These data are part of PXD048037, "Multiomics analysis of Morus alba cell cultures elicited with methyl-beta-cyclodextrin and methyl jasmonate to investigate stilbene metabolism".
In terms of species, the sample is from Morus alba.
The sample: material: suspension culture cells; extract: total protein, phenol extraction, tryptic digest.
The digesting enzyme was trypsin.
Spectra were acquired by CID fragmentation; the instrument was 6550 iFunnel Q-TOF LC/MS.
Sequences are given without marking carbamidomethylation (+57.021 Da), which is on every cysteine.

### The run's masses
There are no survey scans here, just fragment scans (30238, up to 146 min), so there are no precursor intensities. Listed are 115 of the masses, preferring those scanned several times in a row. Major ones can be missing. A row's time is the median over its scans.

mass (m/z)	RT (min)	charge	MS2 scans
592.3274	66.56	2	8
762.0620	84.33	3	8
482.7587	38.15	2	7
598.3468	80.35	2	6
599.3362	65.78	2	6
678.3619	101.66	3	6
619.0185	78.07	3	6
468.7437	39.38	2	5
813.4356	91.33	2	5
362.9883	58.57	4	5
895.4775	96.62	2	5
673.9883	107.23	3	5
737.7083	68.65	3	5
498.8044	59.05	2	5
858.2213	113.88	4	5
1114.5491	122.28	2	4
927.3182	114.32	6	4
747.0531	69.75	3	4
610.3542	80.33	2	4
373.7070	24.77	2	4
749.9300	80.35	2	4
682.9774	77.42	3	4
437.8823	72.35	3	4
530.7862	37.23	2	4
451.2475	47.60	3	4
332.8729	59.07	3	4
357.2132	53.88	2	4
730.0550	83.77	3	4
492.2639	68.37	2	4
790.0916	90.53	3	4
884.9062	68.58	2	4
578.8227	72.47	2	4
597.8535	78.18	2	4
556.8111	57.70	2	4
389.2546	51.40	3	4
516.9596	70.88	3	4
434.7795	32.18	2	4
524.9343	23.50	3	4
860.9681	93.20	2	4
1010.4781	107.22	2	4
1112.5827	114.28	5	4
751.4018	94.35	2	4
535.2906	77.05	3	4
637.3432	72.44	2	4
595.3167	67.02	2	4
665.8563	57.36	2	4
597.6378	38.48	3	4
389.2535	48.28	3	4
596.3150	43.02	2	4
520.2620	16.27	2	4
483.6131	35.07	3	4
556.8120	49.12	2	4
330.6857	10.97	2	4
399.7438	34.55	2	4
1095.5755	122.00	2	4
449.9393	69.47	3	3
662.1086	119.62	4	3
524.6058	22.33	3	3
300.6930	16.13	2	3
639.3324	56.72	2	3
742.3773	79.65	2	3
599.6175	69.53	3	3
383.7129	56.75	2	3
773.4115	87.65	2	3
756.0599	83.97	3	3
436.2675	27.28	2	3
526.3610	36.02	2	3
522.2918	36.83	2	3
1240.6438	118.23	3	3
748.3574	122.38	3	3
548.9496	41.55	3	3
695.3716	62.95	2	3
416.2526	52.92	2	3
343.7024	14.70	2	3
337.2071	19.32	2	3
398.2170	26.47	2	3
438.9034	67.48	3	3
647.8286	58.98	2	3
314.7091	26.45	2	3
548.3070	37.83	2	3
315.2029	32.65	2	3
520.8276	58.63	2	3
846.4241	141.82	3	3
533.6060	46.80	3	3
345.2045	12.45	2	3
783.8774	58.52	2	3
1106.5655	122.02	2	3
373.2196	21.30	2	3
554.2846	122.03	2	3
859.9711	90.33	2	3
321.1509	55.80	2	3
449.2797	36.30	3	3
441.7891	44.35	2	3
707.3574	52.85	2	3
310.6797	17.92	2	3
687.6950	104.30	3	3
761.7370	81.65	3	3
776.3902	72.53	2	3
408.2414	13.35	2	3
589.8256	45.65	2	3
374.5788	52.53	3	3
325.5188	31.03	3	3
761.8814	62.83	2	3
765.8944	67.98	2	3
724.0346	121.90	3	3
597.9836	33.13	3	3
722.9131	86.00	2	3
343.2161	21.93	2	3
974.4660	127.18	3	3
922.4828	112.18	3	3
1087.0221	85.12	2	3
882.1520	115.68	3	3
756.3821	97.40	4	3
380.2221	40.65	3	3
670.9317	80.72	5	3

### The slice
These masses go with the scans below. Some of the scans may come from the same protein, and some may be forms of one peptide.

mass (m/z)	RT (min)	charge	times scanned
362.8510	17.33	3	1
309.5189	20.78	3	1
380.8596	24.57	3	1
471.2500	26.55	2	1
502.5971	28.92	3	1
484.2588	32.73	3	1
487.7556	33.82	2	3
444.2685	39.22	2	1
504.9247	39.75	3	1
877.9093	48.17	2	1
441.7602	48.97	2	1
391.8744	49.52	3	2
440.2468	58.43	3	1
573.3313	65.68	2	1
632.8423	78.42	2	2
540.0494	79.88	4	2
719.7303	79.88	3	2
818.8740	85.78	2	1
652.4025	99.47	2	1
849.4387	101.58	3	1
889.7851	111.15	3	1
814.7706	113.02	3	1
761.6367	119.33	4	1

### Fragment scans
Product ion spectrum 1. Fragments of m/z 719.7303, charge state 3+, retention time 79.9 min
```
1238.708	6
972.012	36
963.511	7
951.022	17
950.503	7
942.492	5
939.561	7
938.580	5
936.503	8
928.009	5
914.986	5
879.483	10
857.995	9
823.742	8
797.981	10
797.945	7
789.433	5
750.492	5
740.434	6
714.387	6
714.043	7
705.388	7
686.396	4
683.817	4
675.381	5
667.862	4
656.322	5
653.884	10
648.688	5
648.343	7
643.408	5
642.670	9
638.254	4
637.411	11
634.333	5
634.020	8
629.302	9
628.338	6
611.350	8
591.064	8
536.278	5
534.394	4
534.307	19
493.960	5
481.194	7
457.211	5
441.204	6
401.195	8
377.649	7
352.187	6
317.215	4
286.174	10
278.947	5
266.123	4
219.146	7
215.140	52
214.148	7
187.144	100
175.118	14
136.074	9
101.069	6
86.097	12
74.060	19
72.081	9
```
Identified fragments: 175.118 y1, 637.411 y5, 750.492 y6, 938.580 y8, 534.307 y9²⁺, 1238.708 y10, 740.434 y12²⁺, 936.503 y15²⁺, 972.012 y16²⁺, 648.343 y16³⁺, 215.140 b2, 286.174 b3, 401.195 b4, 611.350 y10-NH3²⁺, 675.381 y11-NH3²⁺, 963.511 y16-NH3²⁺, 74.060 a1, 187.144 a2, 714.043 parent-NH3³⁺, 72.081 V immonium, 86.097 L/I immonium, 101.069 Q immonium, 136.074 Y immonium
Call: TLADYNIQK[Carbamyl]ESTLHLVLR
Certainty: 90%
From: Ubiquitin-40S ribosomal protein S27a (L484_024415, W9SLL1, Morus notabilis)

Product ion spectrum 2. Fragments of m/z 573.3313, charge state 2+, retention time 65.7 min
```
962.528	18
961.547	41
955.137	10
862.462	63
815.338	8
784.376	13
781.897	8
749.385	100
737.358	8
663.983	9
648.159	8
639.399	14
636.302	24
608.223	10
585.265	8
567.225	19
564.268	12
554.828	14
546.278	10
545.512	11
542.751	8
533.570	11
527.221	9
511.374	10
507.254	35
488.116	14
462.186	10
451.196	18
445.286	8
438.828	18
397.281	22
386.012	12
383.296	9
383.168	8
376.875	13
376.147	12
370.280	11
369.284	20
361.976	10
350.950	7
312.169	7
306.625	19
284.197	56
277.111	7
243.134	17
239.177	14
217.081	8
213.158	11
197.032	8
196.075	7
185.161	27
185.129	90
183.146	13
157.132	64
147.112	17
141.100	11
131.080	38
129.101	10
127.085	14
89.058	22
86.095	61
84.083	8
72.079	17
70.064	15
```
Identified fragments: 147.112 y1, 507.254 y4, 636.302 y5, 749.385 y6, 862.462 y7, 961.547 y8, 185.129 b2, 284.197 b3, 397.281 b4, 639.399 b6, 129.101 y1-H2O, 157.132 a2, 369.284 a4, 213.158 int LV, 243.134 int LE, 72.079 V immonium, 86.095 L/I immonium
Call: ALVLLETCVK
Certainty: 99%
From: TOM1-like protein 2 (L484_019679, W9QN04, Morus notabilis)

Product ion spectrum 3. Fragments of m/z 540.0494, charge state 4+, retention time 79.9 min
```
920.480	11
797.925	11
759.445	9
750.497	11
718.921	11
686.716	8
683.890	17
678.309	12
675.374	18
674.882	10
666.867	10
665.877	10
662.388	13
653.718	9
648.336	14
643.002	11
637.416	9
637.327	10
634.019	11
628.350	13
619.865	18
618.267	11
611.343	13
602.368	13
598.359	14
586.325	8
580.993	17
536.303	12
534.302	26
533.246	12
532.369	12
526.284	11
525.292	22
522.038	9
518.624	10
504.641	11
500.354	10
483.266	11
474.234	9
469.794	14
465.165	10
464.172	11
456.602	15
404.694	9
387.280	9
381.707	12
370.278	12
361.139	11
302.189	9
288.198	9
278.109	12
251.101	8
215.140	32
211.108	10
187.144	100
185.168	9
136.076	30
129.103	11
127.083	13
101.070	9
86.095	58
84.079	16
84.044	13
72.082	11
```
Same neutral mass as scan 1, in a different charge state and at about the same time. The peaks in common include that scan's b2, y5 and y6.
Identified fragments: 288.198 y2, 500.354 y4, 637.416 y5, 750.497 y6, 469.794 y8²⁺, 619.865 y10²⁺, 683.890 y11²⁺, 586.325 y14³⁺, 215.140 b2, 678.309 b6, 611.343 y10-NH3²⁺, 674.882 y11-H2O²⁺, 675.374 y11-NH3²⁺, 187.144 a2, 72.082 V immonium, 84.044 E-H2O immonium, 86.095 L/I immonium, 101.070 Q immonium, 136.076 Y immonium
Call: TLADYNIQK[Carbamyl]ESTLHLVLR
Certainty: 85%
Alternative assignments: something unlisted (confidence 15%)
From: Ubiquitin-40S ribosomal protein S27a (L484_024415, W9SLL1, Morus notabilis)

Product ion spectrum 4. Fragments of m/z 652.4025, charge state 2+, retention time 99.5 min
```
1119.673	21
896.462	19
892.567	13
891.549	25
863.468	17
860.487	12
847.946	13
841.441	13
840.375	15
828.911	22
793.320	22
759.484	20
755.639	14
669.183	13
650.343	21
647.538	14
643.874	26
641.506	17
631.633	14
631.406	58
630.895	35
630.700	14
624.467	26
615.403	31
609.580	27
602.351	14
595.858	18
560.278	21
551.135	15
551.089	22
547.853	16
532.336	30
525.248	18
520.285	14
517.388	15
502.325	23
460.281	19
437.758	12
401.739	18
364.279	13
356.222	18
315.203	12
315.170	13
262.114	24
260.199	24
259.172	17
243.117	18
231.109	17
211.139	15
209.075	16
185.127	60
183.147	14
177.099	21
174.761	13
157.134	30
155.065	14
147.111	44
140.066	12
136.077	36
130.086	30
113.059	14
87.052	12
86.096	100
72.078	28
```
Identified fragments: 147.111 y1, 260.199 y2, 502.325 y4, 615.403 y5, 891.549 y7, 1119.673 y9, 595.858 y10²⁺, 185.127 b2, 401.739 b7²⁺, 130.086 y1-NH3, 437.758 y7-NH3²⁺, 157.134 a2, 643.874 parent-NH3²⁺, 86.096 L/I immonium, 136.077 Y immonium
Call: LAGK[Carbamyl]YLLELLK
Certainty: 90%
From: dihydroxy-acid dehydratase (L484_017928, W9R9B5, Morus notabilis)

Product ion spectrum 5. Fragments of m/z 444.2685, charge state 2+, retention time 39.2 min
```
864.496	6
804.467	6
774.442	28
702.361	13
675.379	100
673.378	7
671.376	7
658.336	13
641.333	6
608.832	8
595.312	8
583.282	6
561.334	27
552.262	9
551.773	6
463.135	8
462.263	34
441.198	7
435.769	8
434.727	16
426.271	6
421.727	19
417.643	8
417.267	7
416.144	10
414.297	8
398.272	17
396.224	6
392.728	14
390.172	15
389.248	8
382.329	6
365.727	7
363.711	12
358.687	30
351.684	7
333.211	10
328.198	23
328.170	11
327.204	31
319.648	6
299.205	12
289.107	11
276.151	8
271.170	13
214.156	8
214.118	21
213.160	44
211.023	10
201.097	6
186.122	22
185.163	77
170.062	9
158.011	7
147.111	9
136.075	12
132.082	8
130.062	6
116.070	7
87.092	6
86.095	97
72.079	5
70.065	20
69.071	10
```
Identified fragments: 462.263 y4, 561.334 y5, 675.379 y6, 774.442 y7, 213.160 b2, 327.204 b3, 426.271 b4, 185.163 a2, 299.205 a3, 186.122 int VN-CO, 214.118 int VN, 72.079 V immonium, 86.095 L/I immonium
Call: IVNVSSLR
Certainty: 95%
From: Short-chain dehydrogenase/reductase 2 (L484_022552, W9QUP3, Morus notabilis)

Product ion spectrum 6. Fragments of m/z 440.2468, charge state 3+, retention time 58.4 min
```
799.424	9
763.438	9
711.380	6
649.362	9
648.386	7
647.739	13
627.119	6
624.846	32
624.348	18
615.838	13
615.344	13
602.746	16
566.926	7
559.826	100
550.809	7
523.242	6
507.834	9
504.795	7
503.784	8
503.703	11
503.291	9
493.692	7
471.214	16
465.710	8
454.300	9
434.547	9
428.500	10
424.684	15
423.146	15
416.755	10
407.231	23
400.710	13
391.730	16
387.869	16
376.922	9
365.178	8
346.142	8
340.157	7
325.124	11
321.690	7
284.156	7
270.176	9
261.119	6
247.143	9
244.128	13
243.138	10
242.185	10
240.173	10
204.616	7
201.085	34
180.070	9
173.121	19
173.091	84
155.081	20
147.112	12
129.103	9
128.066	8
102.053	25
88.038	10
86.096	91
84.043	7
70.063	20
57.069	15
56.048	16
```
Identified fragments: no ion series assigned
Call: unidentified

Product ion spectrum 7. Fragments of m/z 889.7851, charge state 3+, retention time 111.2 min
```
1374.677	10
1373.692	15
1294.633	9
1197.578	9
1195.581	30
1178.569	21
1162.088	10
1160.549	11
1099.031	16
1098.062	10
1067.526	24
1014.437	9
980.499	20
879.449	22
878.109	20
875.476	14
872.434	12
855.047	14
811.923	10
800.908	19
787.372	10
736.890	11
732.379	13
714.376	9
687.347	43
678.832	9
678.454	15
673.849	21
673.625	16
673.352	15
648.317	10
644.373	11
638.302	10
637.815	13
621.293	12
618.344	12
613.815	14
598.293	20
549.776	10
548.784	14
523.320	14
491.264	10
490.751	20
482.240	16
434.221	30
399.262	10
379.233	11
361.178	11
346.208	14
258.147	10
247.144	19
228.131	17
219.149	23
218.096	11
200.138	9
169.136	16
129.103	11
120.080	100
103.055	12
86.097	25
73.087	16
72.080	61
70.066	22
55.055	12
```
Identified fragments: 434.221 y4, 618.344 y6, 732.379 y7, 879.449 y8, 980.499 y9, 490.751 y9²⁺, 1067.526 y10, 1195.581 y11, 598.293 y11²⁺, 1294.633 y12, 247.144 b2, 346.208 b3, 613.815 b10²⁺, 1373.692 b11, 687.347 b11²⁺, 736.890 b12²⁺, 800.908 b13²⁺, 714.376 y7-H2O, 482.240 y9-NH3²⁺, 1178.569 y11-NH3, 678.832 b11-NH3²⁺, 219.149 a2, 200.138 int VQ-CO, 228.131 int VQ, 70.066 P immonium, 72.080 V immonium, 86.097 L/I immonium, 120.080 F immonium
Call: VFVQPHYLQNFVQSTFNALSGE[Methyl]K
Certainty: 80%
Alternative assignments: something unlisted (confidence 20%)
From: phosphoglucomutase (alpha-D-glucose-1,6-bisphosphate-dependent) (L484_011993, W9RGV2, Morus notabilis), if the peptide is right

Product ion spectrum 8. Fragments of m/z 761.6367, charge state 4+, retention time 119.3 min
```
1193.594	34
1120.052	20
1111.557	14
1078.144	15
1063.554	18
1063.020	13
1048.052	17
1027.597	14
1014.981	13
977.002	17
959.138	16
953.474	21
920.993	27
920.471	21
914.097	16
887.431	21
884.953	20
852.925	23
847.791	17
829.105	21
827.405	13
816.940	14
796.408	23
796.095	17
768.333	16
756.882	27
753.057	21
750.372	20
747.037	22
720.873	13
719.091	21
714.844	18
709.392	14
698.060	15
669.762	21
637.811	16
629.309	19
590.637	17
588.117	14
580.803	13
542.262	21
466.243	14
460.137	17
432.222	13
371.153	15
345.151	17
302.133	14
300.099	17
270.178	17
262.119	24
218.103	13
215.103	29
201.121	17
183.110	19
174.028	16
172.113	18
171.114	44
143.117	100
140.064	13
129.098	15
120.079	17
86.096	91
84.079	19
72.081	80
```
Identified fragments: 750.372 y6, 432.222 y7²⁺, 884.953 y15²⁺, 920.471 y16²⁺, 977.002 y17²⁺, 1063.020 y19²⁺, 1120.052 y20²⁺, 747.037 y20³⁺, 1193.594 y21²⁺, 171.114 b2, 270.178 b3, 1111.557 y20-NH3²⁺, 143.117 a2, 302.133 int VDS, 72.081 V immonium, 84.079 K-NH3 immonium, 86.096 L/I immonium, 120.079 F immonium
Call: AVVDSSVFNGDLASAVNHIFHLPETFEK
Certainty: 90%
From: SHSP domain-containing protein (L484_005028, W9RNY1, Morus notabilis)

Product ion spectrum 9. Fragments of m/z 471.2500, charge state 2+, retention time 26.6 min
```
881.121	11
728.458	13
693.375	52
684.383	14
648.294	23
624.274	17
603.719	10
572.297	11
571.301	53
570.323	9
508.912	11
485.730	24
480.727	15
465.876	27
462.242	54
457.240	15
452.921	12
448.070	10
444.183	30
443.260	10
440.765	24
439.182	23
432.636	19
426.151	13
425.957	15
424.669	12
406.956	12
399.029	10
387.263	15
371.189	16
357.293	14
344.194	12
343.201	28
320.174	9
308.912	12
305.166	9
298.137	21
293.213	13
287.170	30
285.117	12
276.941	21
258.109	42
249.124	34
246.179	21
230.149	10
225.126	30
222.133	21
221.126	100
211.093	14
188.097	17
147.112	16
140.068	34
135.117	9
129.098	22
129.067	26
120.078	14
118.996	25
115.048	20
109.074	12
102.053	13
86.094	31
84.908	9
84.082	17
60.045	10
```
Identified fragments: 147.112 y1, 571.301 y5, 684.383 y6, 129.067 b2, 258.109 b3, 371.189 b4, 230.149 y2-H2O, 462.242 parent-H2O²⁺, 86.094 L/I immonium, 102.053 E immonium
Call: GAEIPEPTK
Certainty: 95%
From: YTH domain-containing family protein (L484_005073, W9RKE2, Morus notabilis)

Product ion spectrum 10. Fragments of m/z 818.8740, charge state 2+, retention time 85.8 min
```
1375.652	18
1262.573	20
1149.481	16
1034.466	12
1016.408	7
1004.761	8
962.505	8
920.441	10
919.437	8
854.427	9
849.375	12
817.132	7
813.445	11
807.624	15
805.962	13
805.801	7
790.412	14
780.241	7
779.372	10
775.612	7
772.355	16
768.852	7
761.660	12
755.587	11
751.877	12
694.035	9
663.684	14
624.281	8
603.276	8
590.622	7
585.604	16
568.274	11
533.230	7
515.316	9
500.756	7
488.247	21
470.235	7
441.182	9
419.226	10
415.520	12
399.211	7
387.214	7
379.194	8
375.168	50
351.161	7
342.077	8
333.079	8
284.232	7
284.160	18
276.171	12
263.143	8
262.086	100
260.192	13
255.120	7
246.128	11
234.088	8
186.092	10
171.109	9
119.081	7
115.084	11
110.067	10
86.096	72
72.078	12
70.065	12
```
Identified fragments: 276.171 y2, 568.274 y4, 772.355 y6, 919.437 y7, 1034.466 y8, 1149.481 y9, 1262.573 y10, 1375.652 y11, 262.086 b2, 375.168 b3, 488.247 b4, 603.276 b5, 470.235 b4-H2O, 234.088 a2, 86.096 L/I immonium
Call: TCILDDFGFYETR
Certainty: 99%
From: YTH domain-containing family protein (L484_005073, W9RKE2, Morus notabilis)

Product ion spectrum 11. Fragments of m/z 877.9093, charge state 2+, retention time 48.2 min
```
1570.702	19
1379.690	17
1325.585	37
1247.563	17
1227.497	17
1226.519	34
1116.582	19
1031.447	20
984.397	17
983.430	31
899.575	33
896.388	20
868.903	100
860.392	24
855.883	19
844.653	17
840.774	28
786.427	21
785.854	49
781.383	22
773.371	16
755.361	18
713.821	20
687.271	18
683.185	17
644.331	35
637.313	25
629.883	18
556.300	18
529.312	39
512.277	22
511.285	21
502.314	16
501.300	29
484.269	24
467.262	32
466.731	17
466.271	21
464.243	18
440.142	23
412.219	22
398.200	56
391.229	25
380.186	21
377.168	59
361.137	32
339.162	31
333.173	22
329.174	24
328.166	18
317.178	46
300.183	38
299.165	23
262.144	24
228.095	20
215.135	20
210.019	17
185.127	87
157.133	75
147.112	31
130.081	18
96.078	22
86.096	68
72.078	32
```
Identified fragments: 147.112 y1, 262.144 y2, 377.168 y3, 637.313 y5, 781.383 y7, 896.388 y8, 983.430 y9, 1226.519 y11, 1325.585 y12, 713.821 y13²⁺, 1570.702 y15, 785.854 y15²⁺, 185.127 b2, 644.331 b7, 1031.447 b11, 412.219 b5-H2O, 511.285 b6-H2O, 755.361 b8-NH3, 1247.563 b13-H2O, 157.133 a2, 868.903 parent-H2O²⁺, 72.078 V immonium, 86.096 L/I immonium
Call: LASGTVDQSDGSFLDDK
Certainty: 99%
From: Ferredoxin (L484_022337, W9QRL1, Morus notabilis)

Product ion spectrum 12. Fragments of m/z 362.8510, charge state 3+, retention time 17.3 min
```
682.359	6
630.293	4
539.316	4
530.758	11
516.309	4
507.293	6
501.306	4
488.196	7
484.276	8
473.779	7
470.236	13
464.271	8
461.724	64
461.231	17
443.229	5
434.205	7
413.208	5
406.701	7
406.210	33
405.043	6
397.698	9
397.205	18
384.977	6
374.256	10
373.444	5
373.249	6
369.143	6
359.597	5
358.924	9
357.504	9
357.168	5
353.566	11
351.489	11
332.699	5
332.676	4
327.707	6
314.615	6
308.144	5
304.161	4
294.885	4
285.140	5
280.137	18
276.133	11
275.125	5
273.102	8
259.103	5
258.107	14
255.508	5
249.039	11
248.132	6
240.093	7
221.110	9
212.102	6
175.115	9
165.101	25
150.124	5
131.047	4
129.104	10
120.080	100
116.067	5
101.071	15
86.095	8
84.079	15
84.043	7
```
Identified fragments: 304.161 y2, 221.110 y3²⁺, 682.359 y5, 406.210 y6²⁺, 470.236 y7²⁺, 276.133 b2, 332.676 y5-H2O²⁺, 397.205 y6-H2O²⁺, 397.698 y6-NH3²⁺, 461.231 y7-H2O²⁺, 461.724 y7-NH3²⁺, 259.103 b2-NH3, 357.168 parent-NH3³⁺, 258.107 int QE, 84.043 E-H2O immonium, 86.095 L/I immonium, 101.071 Q immonium, 120.080 F immonium
Call: FQEQLHER
Certainty: 95%
From: DUF7725 domain-containing protein (L484_002581, W9QXQ0, Morus notabilis)

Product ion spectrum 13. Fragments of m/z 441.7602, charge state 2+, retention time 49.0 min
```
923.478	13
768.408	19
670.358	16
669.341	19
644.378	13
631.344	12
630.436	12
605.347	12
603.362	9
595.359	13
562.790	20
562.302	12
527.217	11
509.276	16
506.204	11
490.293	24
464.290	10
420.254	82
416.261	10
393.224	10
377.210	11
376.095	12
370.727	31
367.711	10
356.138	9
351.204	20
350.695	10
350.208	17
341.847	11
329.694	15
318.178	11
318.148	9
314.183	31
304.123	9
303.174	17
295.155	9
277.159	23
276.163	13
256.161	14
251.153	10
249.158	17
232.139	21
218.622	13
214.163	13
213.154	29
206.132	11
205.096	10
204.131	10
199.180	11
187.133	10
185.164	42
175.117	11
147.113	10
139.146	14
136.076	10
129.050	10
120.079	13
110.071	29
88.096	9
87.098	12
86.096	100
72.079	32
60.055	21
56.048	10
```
Identified fragments: 175.117 y1, 276.163 y2, 377.210 y3, 490.293 y4, 314.183 y5²⁺, 370.727 y6²⁺, 256.161 b2, 393.224 b3, 72.079 V immonium, 86.096 L/I immonium, 110.071 H immonium, 87.098 L/I immonium isotope
Call: [Carbamyl]-VLHITTR
Certainty: 80%
Alternative assignments: something unlisted (confidence 20%)
From: 40S ribosomal protein S20-2 (L484_014113, W9RZK8, Morus notabilis), if the peptide is right

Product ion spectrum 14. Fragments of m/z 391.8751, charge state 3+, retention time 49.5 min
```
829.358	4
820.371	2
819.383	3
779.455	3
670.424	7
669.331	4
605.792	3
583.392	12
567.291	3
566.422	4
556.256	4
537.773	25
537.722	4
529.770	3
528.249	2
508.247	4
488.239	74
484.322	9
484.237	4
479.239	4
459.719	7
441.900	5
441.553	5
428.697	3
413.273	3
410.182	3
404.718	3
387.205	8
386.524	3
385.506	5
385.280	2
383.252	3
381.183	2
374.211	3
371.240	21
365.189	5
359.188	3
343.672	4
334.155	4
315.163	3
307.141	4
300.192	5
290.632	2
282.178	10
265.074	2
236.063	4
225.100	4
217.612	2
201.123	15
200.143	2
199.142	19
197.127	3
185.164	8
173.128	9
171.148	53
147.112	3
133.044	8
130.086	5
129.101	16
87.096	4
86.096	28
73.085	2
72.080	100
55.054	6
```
Identified fragments: no ion series assigned
Call: unknown

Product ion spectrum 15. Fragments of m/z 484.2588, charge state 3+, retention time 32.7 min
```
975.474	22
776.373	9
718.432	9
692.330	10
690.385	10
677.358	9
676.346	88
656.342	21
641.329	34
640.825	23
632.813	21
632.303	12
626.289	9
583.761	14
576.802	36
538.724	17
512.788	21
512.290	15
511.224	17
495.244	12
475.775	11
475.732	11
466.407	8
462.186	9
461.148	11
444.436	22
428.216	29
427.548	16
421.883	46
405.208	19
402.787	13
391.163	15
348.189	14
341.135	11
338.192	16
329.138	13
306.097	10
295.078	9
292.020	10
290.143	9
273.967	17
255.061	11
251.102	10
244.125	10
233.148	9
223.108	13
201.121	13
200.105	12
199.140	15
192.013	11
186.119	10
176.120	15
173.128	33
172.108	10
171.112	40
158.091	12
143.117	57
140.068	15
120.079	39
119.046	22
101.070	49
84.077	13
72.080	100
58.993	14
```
Identified fragments: 290.143 y2, 405.208 y6²⁺, 576.802 y9²⁺, 640.825 y10²⁺, 676.346 y11²⁺, 171.112 b2, 428.216 b4, 158.091 y1-NH3, 632.303 y10-NH3²⁺, 143.117 a2, 72.080 V immonium, 101.070 Q immonium, 641.329 y10²⁺ isotope
Call: VAQETILYKDDR
Certainty: 95%
From: DUF7725 domain-containing protein (L484_002581, W9QXQ0, Morus notabilis)

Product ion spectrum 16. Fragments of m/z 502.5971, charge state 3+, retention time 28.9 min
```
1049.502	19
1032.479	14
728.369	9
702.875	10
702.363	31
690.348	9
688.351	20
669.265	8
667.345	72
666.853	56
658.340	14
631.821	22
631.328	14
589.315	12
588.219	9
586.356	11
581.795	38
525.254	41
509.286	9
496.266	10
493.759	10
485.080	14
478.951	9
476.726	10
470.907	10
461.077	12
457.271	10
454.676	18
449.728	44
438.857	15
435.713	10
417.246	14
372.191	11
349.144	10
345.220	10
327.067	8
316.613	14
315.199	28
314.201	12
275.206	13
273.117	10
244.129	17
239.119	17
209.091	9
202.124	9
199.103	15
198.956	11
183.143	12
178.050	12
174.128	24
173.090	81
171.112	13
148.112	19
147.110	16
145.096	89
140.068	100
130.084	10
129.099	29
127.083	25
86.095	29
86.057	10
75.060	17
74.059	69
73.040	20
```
Identified fragments: 147.110 y1, 74.059 y1²⁺, 476.726 y7²⁺, 1049.502 y8, 525.254 y8²⁺, 581.795 y9²⁺, 631.328 y10²⁺, 666.853 y11²⁺, 702.363 y12²⁺, 173.090 b2, 244.129 b3, 130.084 y1-NH3, 1032.479 y8-NH3, 658.340 y11-NH3²⁺, 145.096 a2, 496.266 parent-H2O³⁺, 171.112 int AV, 86.095 L/I immonium
Call: TAAVIPDREQYNK picked at isotope +1
Certainty: 99%
From: YTH domain-containing family protein (L484_005073, W9RKE2, Morus notabilis)

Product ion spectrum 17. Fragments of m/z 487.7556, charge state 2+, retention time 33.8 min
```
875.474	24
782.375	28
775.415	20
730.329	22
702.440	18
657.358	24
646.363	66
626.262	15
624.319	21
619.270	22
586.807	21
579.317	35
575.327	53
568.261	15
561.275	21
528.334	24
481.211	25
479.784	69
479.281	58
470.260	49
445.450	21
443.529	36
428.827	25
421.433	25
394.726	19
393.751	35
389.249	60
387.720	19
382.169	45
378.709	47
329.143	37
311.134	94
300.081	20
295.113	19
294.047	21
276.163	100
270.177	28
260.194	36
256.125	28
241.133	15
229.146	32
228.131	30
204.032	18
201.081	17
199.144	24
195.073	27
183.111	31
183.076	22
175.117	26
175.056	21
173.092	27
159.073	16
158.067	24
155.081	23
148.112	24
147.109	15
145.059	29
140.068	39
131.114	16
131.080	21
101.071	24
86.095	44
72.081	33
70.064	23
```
Identified fragments: 175.117 y1, 276.163 y2, 389.249 y3, 575.327 y4, 646.363 y5, 387.720 y6²⁺, 329.143 b3, 378.709 y6-H2O²⁺, 183.076 b2-H2O, 311.134 b3-H2O, 382.169 b4-H2O, 782.375 b7-H2O, 173.092 a2, 86.095 L/I immonium, 101.071 Q immonium
Call: EAQAWITR
Certainty: 99%
From: DUF7725 domain-containing protein (L484_002581, W9QXQ0, Morus notabilis)

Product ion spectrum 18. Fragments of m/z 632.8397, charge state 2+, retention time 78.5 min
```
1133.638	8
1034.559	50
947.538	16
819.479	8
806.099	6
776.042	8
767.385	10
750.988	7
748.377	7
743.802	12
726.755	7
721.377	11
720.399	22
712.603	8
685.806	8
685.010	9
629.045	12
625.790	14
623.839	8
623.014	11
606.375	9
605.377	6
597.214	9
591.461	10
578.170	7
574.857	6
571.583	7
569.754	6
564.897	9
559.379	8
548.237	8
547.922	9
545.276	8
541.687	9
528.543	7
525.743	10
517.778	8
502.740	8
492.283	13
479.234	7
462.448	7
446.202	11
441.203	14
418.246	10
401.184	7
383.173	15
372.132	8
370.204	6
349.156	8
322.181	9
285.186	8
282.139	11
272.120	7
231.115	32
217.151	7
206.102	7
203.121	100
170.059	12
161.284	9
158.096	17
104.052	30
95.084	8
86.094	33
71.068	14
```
Identified fragments: 720.399 y6, 819.479 y7, 947.538 y9, 1034.559 y10, 517.778 y10²⁺, 1133.638 y11, 231.115 b2, 446.202 b5, 545.276 b6, 418.246 y3-NH3, 203.121 a2, 623.839 parent-H2O²⁺, 86.094 L/I immonium, 104.052 M immonium
Call: MVSGAVD[Methyl]VGLFR
Certainty: 85%
Alternative assignments: something unlisted (confidence 15%)
From: 2-keto-3-deoxy-L-rhamnonate aldolase (L484_001702, W9QTL7, Morus notabilis)

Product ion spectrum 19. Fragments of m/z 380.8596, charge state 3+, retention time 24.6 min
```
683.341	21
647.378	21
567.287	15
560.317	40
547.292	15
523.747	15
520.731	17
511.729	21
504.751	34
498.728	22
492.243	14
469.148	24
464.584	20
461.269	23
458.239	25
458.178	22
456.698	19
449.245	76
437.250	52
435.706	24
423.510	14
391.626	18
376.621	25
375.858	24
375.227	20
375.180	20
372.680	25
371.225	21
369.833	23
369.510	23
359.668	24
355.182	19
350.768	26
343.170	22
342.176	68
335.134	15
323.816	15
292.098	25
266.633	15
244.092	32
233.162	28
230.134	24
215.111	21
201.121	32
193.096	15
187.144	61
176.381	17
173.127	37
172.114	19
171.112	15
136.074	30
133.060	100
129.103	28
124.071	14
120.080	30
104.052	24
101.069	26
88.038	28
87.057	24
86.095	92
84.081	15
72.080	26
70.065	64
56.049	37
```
Identified fragments: 683.341 y5, 342.176 y5²⁺, 449.245 y7²⁺, 244.092 b2, 504.751 y8-NH3²⁺, 88.038 a1, 375.180 parent-NH3³⁺, 86.095 L/I immonium
Call: DQTIHELER
Certainty: 65%
Alternative assignments: something unlisted (confidence 35%)
From: DUF7725 domain-containing protein (L484_002581, W9QXQ0, Morus notabilis), if the peptide is right

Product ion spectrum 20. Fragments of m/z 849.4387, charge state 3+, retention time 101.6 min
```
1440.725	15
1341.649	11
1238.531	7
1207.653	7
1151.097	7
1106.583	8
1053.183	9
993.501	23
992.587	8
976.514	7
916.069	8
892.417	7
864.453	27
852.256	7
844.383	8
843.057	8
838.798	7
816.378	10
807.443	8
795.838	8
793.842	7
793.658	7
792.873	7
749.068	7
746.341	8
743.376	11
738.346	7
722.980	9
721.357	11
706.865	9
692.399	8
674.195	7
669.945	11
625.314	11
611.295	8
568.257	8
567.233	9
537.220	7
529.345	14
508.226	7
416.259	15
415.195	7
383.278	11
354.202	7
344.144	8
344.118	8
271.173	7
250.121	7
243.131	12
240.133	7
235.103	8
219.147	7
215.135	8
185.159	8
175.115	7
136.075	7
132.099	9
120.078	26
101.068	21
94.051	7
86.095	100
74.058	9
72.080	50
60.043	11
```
Identified fragments: 416.259 y3, 529.345 y4, 692.399 y5, 807.443 y6, 864.453 y7, 993.501 y8, 1106.583 y9, 344.144 b3, 1341.649 b12, 1440.725 b13, 271.173 y2-NH3, 1151.097 y20-NH3²⁺, 72.080 V immonium, 86.095 L/I immonium, 136.075 Y immonium
Call: LDDFVAGHPELFVIEGDYIQLR
Certainty: 90%
From: DUF7725 domain-containing protein (L484_002581, W9QXQ0, Morus notabilis)

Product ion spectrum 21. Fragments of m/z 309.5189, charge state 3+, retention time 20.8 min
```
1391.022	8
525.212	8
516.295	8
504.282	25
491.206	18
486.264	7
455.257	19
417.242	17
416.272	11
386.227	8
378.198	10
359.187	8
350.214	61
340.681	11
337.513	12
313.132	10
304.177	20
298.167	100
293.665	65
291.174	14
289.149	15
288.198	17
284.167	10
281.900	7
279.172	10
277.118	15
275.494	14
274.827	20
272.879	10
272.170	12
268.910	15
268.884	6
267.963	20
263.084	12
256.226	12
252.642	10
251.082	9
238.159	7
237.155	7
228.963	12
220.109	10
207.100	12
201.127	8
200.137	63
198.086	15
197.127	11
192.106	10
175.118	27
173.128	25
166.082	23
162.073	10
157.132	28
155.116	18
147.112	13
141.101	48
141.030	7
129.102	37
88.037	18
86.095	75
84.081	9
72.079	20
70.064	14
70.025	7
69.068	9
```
Identified fragments: 175.118 y1, 272.170 y2, 293.665 y5²⁺, 350.214 y6²⁺, 200.137 a2, 70.064 P immonium, 84.081 K-NH3 immonium, 86.095 L/I immonium
Call: NILADKPR
Certainty: 90%
From: Histone chaperone ASF1B (L484_025860, W9RAS2, Morus notabilis)

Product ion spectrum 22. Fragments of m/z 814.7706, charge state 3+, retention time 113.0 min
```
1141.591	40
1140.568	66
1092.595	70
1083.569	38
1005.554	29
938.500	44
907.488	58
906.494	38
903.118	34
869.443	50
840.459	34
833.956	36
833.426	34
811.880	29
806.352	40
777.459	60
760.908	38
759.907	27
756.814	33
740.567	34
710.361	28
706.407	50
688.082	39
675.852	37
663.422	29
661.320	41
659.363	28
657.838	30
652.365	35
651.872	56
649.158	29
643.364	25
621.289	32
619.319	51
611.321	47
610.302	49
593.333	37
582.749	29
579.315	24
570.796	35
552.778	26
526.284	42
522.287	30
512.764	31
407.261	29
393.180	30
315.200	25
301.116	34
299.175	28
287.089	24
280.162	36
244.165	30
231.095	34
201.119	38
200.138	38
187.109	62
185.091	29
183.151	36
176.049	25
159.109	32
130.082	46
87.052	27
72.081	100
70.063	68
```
Identified fragments: 407.261 y3, 522.287 y4, 593.333 y5, 706.407 y6, 777.459 y7, 906.494 y8, 1005.554 y9, 1092.595 y10, 651.872 y12²⁺, 611.321 b5, 938.500 b8, 1140.568 b10, 570.796 b10²⁺, 619.319 b11²⁺, 675.852 b12²⁺, 833.426 b15²⁺, 643.364 y12-NH3²⁺, 907.488 y17-H2O²⁺, 610.302 b11-H2O²⁺, 710.361 b13-H2O²⁺, 759.907 b14-H2O²⁺, 187.109 int VS, 526.284 int PLSVE, 70.063 P immonium, 72.081 V immonium
Call: VVFHQLDVSDPLSVEALADFIK
Certainty: 99%
From: Short-chain dehydrogenase/reductase 2 (L484_022552, W9QUP3, Morus notabilis)

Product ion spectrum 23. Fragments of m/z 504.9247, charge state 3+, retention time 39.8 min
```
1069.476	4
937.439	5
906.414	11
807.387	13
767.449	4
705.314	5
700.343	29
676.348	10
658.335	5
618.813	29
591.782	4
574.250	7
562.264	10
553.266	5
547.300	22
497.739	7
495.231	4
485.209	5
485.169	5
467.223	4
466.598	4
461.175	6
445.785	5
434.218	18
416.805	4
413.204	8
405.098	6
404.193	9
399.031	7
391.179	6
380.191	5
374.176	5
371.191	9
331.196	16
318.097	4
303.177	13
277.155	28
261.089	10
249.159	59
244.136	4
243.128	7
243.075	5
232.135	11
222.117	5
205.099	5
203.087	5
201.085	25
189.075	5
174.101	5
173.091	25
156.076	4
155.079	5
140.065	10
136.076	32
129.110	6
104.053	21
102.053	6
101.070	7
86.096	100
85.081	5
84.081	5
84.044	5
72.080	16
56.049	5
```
Identified fragments: 331.196 y3, 497.739 y8²⁺, 562.264 y9²⁺, 618.813 y10²⁺, 700.343 y11²⁺, 277.155 b2, 591.782 b9²⁺, 553.266 y9-H2O²⁺, 249.159 a2, 371.191 int IEQ, 84.044 E-H2O immonium, 84.081 K-NH3 immonium, 86.096 L/I immonium, 101.070 Q immonium, 102.053 E immonium, 136.076 Y immonium
Call: LYIEQYEKDPSK
Certainty: 90%
From: phosphoglucomutase (alpha-D-glucose-1,6-bisphosphate-dependent) (L484_011993, W9RGV2, Morus notabilis)

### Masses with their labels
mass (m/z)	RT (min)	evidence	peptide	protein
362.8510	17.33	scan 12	FQEQLHER	DUF7725 domain-containing protein (W9QXQ0)
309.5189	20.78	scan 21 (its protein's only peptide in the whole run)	NILADKPR	Histone chaperone ASF1B (W9RAS2) (rests on one peptide)
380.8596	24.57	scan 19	DQTIHELER (uncertain)	DUF7725 domain-containing protein (W9QXQ0), if the peptide is right
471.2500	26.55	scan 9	GAEIPEPTK	YTH domain-containing family protein (W9RKE2)
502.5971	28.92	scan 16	TAAVIPDREQYNK picked at isotope +1	YTH domain-containing family protein (W9RKE2)
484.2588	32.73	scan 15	VAQETILYKDDR	DUF7725 domain-containing protein (W9QXQ0)
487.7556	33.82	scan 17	EAQAWITR	DUF7725 domain-containing protein (W9QXQ0)
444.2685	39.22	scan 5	IVNVSSLR	Short-chain dehydrogenase/reductase 2 (W9QUP3)
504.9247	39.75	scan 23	LYIEQYEKDPSK	phosphoglucomutase (alpha-D-glucose-1,6-bisphosphate-dependent) (W9RGV2)
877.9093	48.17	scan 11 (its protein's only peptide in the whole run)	LASGTVDQSDGSFLDDK	Ferredoxin (W9QRL1) (rests on one peptide)
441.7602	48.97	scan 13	[Carbamyl]-VLHITTR (uncertain)	40S ribosomal protein S20-2 (W9RZK8), if the peptide is right
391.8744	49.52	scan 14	unassigned	-
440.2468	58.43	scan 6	unassigned	-
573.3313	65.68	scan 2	ALVLLETCVK	TOM1-like protein 2 (W9QN04)
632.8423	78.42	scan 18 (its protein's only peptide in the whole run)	MVSGAVD[Methyl]VGLFR	2-keto-3-deoxy-L-rhamnonate aldolase (W9QTL7) (rests on one peptide)
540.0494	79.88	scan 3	TLADYNIQK[Carbamyl]ESTLHLVLR	Ubiquitin-40S ribosomal protein S27a (W9SLL1)
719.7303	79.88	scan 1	TLADYNIQK[Carbamyl]ESTLHLVLR	Ubiquitin-40S ribosomal protein S27a (W9SLL1)
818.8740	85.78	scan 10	TCILDDFGFYETR	YTH domain-containing family protein (W9RKE2)
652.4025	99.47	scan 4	LAGK[Carbamyl]YLLELLK	dihydroxy-acid dehydratase (W9R9B5)
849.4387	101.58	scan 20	LDDFVAGHPELFVIEGDYIQLR	DUF7725 domain-containing protein (W9QXQ0)
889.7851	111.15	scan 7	VFVQPHYLQNFVQSTFNALSGE[Methyl]K (uncertain)	phosphoglucomutase (alpha-D-glucose-1,6-bisphosphate-dependent) (W9RGV2), if the peptide is right
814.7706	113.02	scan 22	VVFHQLDVSDPLSVEALADFIK	Short-chain dehydrogenase/reductase 2 (W9QUP3)
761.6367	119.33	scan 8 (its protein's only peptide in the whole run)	AVVDSSVFNGDLASAVNHIFHLPETFEK	SHSP domain-containing protein (W9RNY1) (rests on one peptide)

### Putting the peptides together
- Scans 5 and 22: 2 peptides of Short-chain dehydrogenase/reductase 2 (L484_022552, W9QUP3, Morus notabilis). These scans cover residues 115-136 and 222-229 of its 358 residues.
- Scans 9, 10 and 16: 3 peptides of YTH domain-containing family protein (L484_005073, W9RKE2, Morus notabilis). These scans cover residues 34-42, 440-452 and 606-618 of its 714 residues.
- Scans 12, 15, 17 and 20: 4 peptides of DUF7725 domain-containing protein (L484_002581, W9QXQ0, Morus notabilis). These scans cover residues 120-127, 213-224, 227-234 and 673-694 of its 840 residues. Scan 19 may belong here too.